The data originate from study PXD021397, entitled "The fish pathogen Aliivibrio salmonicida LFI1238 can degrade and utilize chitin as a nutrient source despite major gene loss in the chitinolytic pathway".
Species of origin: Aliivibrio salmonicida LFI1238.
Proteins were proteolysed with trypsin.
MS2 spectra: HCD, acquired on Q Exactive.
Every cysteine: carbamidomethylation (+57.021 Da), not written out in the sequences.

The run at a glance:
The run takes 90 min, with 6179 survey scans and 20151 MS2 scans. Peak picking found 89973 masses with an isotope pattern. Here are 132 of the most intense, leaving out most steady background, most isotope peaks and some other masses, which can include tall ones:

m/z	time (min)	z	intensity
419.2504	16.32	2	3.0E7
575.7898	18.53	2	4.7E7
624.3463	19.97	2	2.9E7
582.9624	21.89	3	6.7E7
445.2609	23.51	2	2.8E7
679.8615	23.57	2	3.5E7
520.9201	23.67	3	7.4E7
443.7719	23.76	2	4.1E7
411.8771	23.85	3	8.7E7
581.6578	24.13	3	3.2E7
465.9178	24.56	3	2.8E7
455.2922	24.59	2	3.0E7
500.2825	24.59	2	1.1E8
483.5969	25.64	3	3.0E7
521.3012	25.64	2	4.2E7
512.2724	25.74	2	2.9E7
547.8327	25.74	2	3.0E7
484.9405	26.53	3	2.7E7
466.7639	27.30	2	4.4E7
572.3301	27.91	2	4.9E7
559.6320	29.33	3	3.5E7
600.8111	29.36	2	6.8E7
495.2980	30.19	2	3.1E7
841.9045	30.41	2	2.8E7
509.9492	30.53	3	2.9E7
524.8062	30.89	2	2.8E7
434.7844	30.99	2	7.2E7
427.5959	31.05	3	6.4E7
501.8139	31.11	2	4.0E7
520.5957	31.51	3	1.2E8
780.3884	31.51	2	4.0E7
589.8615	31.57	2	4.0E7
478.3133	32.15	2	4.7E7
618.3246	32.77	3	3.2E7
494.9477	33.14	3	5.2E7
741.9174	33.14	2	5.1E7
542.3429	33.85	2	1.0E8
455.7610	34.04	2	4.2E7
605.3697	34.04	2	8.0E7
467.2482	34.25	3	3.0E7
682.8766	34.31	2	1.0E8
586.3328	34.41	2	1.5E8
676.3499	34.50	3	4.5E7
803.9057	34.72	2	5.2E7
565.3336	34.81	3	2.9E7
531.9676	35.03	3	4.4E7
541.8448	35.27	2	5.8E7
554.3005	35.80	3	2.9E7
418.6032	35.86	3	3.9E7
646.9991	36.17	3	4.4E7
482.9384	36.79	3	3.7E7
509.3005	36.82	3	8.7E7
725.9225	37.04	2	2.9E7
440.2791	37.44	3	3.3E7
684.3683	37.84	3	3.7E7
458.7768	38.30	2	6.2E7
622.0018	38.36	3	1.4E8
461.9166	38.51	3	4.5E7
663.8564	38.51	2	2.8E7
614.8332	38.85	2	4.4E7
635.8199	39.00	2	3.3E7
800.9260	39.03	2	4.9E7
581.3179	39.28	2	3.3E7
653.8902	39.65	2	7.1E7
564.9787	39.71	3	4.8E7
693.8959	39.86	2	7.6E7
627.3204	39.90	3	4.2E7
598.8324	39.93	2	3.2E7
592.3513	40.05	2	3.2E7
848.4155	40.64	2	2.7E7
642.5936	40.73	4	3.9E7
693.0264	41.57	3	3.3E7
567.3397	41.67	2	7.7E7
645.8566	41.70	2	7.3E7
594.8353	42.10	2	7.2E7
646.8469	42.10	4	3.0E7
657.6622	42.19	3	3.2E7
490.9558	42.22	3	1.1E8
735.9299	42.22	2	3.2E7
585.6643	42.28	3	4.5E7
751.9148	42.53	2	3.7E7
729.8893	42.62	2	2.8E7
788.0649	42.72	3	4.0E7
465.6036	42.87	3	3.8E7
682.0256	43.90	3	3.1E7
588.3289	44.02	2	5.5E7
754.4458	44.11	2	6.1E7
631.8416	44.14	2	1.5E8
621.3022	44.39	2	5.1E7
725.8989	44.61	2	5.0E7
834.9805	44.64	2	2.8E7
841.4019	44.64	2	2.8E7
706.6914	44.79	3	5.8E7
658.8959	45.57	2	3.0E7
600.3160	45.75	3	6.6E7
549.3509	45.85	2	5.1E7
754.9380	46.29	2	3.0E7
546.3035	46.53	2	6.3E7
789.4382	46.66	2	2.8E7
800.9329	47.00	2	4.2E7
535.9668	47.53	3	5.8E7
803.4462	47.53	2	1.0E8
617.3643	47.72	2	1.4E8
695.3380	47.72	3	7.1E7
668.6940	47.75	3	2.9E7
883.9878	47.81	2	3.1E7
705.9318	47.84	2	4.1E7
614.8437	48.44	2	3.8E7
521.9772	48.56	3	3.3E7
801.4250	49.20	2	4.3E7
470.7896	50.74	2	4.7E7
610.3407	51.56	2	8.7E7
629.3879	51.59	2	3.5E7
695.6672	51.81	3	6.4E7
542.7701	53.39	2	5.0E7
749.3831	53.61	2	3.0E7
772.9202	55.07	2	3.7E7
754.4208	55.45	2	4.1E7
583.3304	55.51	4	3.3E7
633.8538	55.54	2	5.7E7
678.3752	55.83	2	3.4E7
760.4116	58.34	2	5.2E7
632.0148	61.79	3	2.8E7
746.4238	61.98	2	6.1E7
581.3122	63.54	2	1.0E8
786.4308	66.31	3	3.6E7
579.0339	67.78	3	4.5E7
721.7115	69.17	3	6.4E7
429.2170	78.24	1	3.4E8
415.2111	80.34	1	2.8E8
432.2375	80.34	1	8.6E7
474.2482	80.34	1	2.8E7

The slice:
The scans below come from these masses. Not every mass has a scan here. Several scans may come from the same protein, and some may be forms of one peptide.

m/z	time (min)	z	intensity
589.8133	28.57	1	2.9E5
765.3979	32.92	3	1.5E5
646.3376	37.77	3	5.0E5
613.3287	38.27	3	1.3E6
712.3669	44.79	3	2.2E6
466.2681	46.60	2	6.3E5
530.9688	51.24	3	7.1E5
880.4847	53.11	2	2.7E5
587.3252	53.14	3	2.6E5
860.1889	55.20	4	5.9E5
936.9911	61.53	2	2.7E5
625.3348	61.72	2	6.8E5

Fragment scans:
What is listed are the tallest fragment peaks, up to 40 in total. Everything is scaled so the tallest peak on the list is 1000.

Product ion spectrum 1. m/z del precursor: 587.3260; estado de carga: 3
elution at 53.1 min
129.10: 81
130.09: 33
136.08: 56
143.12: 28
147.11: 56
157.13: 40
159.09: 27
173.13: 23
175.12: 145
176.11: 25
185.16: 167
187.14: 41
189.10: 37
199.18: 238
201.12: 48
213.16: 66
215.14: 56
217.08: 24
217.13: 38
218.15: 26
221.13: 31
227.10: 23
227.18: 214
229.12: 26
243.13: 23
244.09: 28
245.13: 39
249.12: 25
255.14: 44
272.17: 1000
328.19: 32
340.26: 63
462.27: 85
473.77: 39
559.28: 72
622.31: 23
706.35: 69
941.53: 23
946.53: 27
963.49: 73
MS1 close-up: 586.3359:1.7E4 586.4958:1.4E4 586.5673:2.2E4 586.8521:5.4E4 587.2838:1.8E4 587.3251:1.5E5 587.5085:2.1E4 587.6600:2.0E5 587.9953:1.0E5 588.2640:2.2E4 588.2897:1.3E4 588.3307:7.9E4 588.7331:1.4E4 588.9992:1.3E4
Assignments:
- 175.12: y1
- 187.14: internal LT-CO
- 199.18: a2
- 215.14: internal LT
- 217.08: internal TD
- 221.13: internal FT-CO
- 227.18: b2
- 244.09: internal DQ
- 249.12: internal FT
- 255.14: y2-NH3
- 272.17: y2
- 340.26: b3
- 559.28: y5
- 706.35: y6
- 941.53: b9
- 963.49: y9
Sequence: LLLLTDQSGLFTADPR [confident]
From: Glutamate 5-kinase (proB, B6EIF1)

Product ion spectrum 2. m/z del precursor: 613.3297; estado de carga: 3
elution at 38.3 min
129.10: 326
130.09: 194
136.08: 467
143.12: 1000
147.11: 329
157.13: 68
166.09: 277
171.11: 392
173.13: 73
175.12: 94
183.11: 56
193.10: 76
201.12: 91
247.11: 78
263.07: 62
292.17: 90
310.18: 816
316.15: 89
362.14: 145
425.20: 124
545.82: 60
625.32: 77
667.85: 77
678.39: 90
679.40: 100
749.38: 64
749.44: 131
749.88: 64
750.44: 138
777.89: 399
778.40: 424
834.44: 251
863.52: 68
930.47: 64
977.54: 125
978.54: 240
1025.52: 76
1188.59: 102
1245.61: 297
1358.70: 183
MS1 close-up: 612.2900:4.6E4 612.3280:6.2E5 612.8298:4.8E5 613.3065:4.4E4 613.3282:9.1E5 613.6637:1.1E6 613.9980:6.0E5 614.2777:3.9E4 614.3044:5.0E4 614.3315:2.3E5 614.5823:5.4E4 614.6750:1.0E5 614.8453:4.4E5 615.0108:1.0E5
Assignments:
- 129.10: y1-H2O
- 130.09: y1-NH3
- 136.08: imm. Y
- 143.12: a2
- 147.11: y1
- 171.11: b2
- 173.13: internal SI-CO
- 183.11: internal SI-H2O
- 201.12: internal SI
- 292.17: y2-H2O
- 310.18: y2
- 316.15: internal SID
- 425.20: y3
- 545.82: y9 2+
- 625.32: y5
- 667.85: y11 2+
- 749.38: y12 2+
- 749.88: y12 2+ M+1
- 777.89: y13 2+
- 778.40: y13 2+ M+1
- 834.44: y14 2+
Sequence: GILGYEDRPLVSIDYK [confident]
From: Glyceraldehyde-3-phosphate dehydrogenase (gap, B6EN84)

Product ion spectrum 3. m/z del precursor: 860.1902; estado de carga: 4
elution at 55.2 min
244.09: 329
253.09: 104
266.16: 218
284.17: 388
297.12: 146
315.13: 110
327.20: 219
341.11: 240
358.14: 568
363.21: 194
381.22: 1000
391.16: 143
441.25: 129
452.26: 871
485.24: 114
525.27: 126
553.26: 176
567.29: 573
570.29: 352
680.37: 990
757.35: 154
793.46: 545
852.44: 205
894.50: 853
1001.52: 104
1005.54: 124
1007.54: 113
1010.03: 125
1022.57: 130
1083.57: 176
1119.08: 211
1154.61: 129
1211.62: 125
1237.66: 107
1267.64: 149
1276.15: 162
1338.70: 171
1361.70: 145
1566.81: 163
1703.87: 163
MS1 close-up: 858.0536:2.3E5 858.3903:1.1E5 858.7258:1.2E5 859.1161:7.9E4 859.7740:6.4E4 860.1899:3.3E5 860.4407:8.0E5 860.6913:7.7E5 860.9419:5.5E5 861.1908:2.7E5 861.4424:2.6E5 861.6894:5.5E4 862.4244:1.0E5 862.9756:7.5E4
Assignments:
- 244.09: internal NE
- 253.09: internal HD
- 266.16: y2-H2O
- 284.17: y2
- 297.12: internal ENA-H2O
- 315.13: internal ENA
- 327.20: b3
- 358.14: internal NNE
- 363.21: y3-H2O
- 381.22: y3
- 391.16: internal NEF
- 441.25: b4
- 452.26: y4
- 553.26: b5-NH3
- 567.29: y5
- 570.29: b5
- 680.37: y6
- 757.35: b7-NH3
- 793.46: y7
- 852.44: y15 2+
- 894.50: y8
- 1001.52: y18-NH3 2+
- 1005.54: y9-NH3
- 1010.03: y18 2+
- 1022.57: y9
- 1083.57: y19 2+
- 1119.08: y20 2+
- 1154.61: y21 2+
- 1211.62: y22 2+
- 1237.66: y11
- 1267.64: y23-NH3 2+
- 1276.15: y23 2+
- 1338.70: y12
- 1566.81: y14
- 1703.87: y15
Sequence: VINNEFGIENAAFTTIHDLTNTQTILDAPHK [confident]
From: Glyceraldehyde-3-phosphate dehydrogenase (gap, B6EN84)

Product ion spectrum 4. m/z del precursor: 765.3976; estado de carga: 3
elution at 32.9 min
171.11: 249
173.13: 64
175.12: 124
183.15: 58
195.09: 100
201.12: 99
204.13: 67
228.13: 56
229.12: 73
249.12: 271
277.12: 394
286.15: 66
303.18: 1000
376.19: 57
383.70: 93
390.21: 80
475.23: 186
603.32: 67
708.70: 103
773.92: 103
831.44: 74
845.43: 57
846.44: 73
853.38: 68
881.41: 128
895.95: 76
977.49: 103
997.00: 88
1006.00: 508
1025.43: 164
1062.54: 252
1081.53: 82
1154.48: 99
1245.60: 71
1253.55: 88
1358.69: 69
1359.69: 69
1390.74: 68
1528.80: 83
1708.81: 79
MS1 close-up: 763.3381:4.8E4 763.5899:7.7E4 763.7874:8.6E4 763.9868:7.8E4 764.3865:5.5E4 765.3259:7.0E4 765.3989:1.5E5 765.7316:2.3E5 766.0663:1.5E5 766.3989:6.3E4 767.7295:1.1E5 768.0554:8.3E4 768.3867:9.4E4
Against scan 2, this peptide measures about 456.20 Da heavier. Shared peaks include scan 2's b2. Moved by the same mass, divided by the ion's charge: that scan's y1 to 603.32 (y5 here), y3 to 881.41 (y7 here), y5 to 1081.53 (y9 here), y9 2+ to 773.92 (y13 2+ here), y11 2+ to 895.95 (y15 2+ here).
Assignments:
- 171.11: b2
- 173.13: internal SI-CO
- 175.12: y1
- 201.12: internal SI
- 229.12: internal ID
- 286.15: y2-NH3
- 303.18: y2
- 383.70: y6 2+
- 475.23: y4
- 603.32: y5
- 708.70: y18 3+
- 773.92: y13 2+
- 831.44: y14 2+
- 846.44: b15 2+
- 881.41: y7
- 895.95: y15 2+
- 977.49: y16 2+
- 1006.00: y17 2+
- 1062.54: y18 2+
- 1081.53: y9
- 1390.74: y12
- 1528.80: b14
Sequence: GILGYEDRPLVSIDYKGDQR [confident]
From: Glyceraldehyde-3-phosphate dehydrogenase (gap, B6EN84)

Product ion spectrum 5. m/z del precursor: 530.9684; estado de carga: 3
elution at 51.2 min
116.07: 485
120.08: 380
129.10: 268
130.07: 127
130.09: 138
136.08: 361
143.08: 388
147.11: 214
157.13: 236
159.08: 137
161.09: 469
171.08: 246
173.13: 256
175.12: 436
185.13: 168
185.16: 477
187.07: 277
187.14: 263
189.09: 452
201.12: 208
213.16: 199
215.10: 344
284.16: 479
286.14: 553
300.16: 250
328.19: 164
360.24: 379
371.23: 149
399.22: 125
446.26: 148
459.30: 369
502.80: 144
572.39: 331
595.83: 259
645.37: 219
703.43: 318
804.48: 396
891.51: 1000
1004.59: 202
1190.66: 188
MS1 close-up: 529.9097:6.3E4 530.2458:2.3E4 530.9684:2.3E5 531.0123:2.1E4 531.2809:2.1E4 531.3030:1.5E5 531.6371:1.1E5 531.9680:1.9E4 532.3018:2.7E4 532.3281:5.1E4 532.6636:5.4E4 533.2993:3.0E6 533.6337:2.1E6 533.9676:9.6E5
Assignments:
- 157.13: internal AL-CO
- 159.08: internal DA-CO
- 161.09: a2
- 171.08: b2-H2O
- 173.13: internal LS-CO
- 175.12: y1
- 185.13: internal AL
- 185.16: internal IV-CO
- 187.07: internal DA
- 189.09: b2
- 201.12: internal LS
- 213.16: internal IV
- 215.10: internal VD
- 284.16: b3-H2O
- 286.14: internal VDA
- 300.16: internal DAL
- 328.19: internal IVD
- 360.24: y3
- 399.22: internal IVDA
- 446.26: y8 2+
- 459.30: y4
- 502.80: y9 2+
- 572.39: y5
- 595.83: y11 2+
- 645.37: y12 2+
- 703.43: y6
- 804.48: y7
- 891.51: y8
- 1004.59: y9
- 1190.66: y11
Sequence: STIVDALSTMLVGKR [confident]
From: Glyceraldehyde-3-phosphate dehydrogenase (gap, B6EN84)

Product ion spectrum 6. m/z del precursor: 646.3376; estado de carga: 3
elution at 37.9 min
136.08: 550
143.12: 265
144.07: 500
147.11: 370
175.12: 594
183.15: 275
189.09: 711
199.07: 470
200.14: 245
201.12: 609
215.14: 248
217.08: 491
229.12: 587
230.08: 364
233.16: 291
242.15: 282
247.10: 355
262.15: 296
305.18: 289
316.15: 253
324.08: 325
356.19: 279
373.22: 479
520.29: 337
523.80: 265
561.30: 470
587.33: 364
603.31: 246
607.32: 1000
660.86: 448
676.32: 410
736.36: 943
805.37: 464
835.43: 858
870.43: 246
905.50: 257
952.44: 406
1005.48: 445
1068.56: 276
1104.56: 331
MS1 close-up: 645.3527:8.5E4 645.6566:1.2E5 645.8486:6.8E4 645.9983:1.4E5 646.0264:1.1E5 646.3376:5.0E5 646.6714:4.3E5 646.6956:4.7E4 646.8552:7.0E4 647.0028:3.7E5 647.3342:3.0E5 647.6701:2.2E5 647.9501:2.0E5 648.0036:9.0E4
Assignments:
- 201.12: a2
- 229.12: b2
- 230.08: y2-NH3
- 247.10: y2
- 587.33: b10 2+
- 660.86: b11 2+
Sequence: IDIKPHCPIVFLQENN [probable]
From: Iron(III) ABC transporter, ATP-binding protein (fbpC, B6EL18)

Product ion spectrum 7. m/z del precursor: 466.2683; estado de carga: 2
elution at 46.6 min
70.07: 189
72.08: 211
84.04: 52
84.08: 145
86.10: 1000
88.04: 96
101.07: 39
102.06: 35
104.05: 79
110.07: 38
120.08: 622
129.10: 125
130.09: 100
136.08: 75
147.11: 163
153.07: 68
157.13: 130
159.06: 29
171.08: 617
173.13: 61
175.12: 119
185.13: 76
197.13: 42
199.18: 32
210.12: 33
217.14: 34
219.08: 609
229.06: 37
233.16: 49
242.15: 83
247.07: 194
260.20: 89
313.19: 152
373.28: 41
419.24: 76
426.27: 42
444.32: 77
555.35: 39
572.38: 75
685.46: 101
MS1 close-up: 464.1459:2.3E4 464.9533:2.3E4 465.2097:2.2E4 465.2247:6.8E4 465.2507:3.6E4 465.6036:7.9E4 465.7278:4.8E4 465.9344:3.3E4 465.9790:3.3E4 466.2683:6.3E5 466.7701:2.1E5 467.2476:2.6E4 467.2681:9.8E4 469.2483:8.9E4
Assignments:
- 84.04: imm. Q-NH3
- 84.08: imm. K-NH3
- 86.10: imm. L/I
- 88.04: a1
- 101.07: imm. Q
- 104.05: imm. M
- 129.10: y1-H2O
- 130.09: y1-NH3
- 147.11: y1
- 157.13: internal AL-CO
- 185.13: internal AL
- 219.08: a2
- 229.06: b2-H2O
- 242.15: internal LQ
- 247.07: b2
- 260.20: y2
- 313.19: internal LQA
- 373.28: y3
- 426.27: internal LQAL
- 444.32: y4
- 555.35: y5-NH3
- 572.38: y5
- 685.46: y6
Sequence: DMLQALLK [confident]
From: Glutamate 5-kinase (proB, B6EIF1)

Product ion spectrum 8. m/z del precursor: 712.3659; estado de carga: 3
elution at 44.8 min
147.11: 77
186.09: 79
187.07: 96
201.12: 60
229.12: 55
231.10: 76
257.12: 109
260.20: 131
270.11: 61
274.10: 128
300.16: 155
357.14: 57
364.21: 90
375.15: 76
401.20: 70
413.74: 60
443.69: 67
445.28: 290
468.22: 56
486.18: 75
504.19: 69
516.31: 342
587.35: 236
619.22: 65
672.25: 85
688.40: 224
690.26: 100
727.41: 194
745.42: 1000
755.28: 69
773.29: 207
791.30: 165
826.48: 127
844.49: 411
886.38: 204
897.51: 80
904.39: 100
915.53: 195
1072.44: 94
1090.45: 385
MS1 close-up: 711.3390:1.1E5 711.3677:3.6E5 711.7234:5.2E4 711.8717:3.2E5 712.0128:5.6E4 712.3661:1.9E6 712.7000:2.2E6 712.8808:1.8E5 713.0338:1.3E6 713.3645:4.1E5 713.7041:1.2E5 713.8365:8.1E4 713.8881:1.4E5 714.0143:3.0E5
Assignments: no assignments
Sequence: no peptide assigned

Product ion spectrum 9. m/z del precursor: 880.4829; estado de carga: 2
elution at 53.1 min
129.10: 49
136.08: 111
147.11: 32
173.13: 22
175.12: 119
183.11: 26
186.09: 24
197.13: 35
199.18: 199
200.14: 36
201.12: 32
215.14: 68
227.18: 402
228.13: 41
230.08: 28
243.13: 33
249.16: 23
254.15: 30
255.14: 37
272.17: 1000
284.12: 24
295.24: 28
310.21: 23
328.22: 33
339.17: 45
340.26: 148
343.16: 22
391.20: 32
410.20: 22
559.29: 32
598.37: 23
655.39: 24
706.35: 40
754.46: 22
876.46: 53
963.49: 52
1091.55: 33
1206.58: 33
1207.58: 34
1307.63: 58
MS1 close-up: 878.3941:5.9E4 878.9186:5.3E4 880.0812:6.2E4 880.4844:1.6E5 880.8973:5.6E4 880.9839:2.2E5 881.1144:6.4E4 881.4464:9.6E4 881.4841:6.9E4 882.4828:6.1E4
Same neutral mass as scan 1, at another charge and at about the same time. Recurring here: that scan's b2, b3, y1, y2, y5, y6 and y9.
Assignments:
- 175.12: y1
- 197.13: internal LT-H2O
- 199.18: a2
- 215.14: internal LT
- 227.18: b2
- 255.14: y2-NH3
- 272.17: y2
- 284.12: internal ADP
- 310.21: internal LLT-H2O
- 328.22: internal LLT
- 340.26: b3
- 559.29: y5
- 706.35: y6
- 876.46: y8
- 963.49: y9
- 1091.55: y10
- 1206.58: y11
- 1207.58: y11 M+1
- 1307.63: y12
Sequence: LLLLTDQSGLFTADPR [confident]
From: Glutamate 5-kinase (proB, B6EIF1)

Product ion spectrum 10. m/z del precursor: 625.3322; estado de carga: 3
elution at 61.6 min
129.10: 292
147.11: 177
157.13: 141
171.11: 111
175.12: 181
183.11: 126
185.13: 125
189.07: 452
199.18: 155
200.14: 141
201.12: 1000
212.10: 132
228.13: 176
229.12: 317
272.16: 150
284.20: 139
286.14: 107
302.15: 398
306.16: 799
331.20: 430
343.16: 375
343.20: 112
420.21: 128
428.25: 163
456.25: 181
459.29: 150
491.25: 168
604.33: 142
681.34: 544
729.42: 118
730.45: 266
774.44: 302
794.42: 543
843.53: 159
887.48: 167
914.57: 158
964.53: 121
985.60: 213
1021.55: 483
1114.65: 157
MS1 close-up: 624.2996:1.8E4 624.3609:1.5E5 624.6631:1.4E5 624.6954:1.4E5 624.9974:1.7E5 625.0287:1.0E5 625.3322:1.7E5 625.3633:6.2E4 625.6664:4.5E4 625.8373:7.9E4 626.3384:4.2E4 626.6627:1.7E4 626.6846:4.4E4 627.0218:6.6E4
Assignments:
- 129.10: a2
- 147.11: y1
- 420.21: y4
- 428.25: y9-H2O 2+
- 491.25: y5
- 604.33: y6
- 774.44: y8
Sequence: VGDNDNLSALVGILASADK picked at isotope +2 [probable]
From: Glutamate 5-kinase (proB, B6EIF1)

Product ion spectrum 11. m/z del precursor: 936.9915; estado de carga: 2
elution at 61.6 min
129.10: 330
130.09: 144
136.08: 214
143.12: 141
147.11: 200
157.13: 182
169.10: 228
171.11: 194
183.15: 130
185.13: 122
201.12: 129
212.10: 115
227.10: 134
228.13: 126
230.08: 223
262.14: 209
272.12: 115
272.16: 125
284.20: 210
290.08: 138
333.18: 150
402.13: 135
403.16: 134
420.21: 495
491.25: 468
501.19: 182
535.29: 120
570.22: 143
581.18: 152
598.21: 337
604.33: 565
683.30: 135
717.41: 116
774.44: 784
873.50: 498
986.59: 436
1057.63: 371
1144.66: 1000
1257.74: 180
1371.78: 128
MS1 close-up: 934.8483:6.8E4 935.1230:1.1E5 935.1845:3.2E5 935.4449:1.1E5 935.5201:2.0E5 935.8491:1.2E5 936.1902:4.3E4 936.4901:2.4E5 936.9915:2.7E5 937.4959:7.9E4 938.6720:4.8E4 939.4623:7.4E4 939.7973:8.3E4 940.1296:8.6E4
Assignments:
- 129.10: a2
- 130.09: y1-NH3
- 143.12: internal GI-CO
- 147.11: y1
- 157.13: internal AL-CO
- 171.11: internal GI
- 185.13: internal AL
- 201.12: internal LS
- 228.13: internal NL
- 230.08: internal DN
- 262.14: y2
- 272.12: b3
- 272.16: internal LSA
- 284.20: internal ALV
- 333.18: y3
- 402.13: internal GDND
- 420.21: y4
- 491.25: y5
- 501.19: b5
- 598.21: b6-NH3
- 604.33: y6
- 717.41: y7
- 774.44: y8
- 873.50: y9
- 986.59: y10
- 1057.63: y11
- 1144.66: y12
- 1257.74: y13
- 1371.78: y14
Sequence: VGDNDNLSALVGILASADK picked at isotope +1 [confident]
From: Glutamate 5-kinase (proB, B6EIF1)

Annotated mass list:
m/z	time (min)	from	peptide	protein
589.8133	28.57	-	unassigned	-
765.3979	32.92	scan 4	GILGYEDRPLVSIDYKGDQR	gap
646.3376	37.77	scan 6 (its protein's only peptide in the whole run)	IDIKPHCPIVFLQENN	fbpC (rests on one peptide)
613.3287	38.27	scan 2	GILGYEDRPLVSIDYK	gap
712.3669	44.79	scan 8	unassigned	-
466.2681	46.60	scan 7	DMLQALLK	proB
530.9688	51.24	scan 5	STIVDALSTMLVGKR	gap
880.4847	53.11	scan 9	LLLLTDQSGLFTADPR	proB
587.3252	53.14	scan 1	LLLLTDQSGLFTADPR	proB
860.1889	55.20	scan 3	VINNEFGIENAAFTTIHDLTNTQTILDAPHK	gap
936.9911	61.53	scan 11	VGDNDNLSALVGILASADK picked at isotope +1	proB
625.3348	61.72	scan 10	VGDNDNLSALVGILASADK picked at isotope +2	proB

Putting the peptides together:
- Scans 1, 7, 9, 10 and 11: 3 peptides of Glutamate 5-kinase (proB, B6EIF1). These scans cover residues 120-127 and 147-181 of its 369 residues.
- Scans 2, 3, 4 and 5: 4 peptides of Glyceraldehyde-3-phosphate dehydrogenase (gap, B6EN84). These scans cover residues 163-193 and 271-305 of its 333 residues.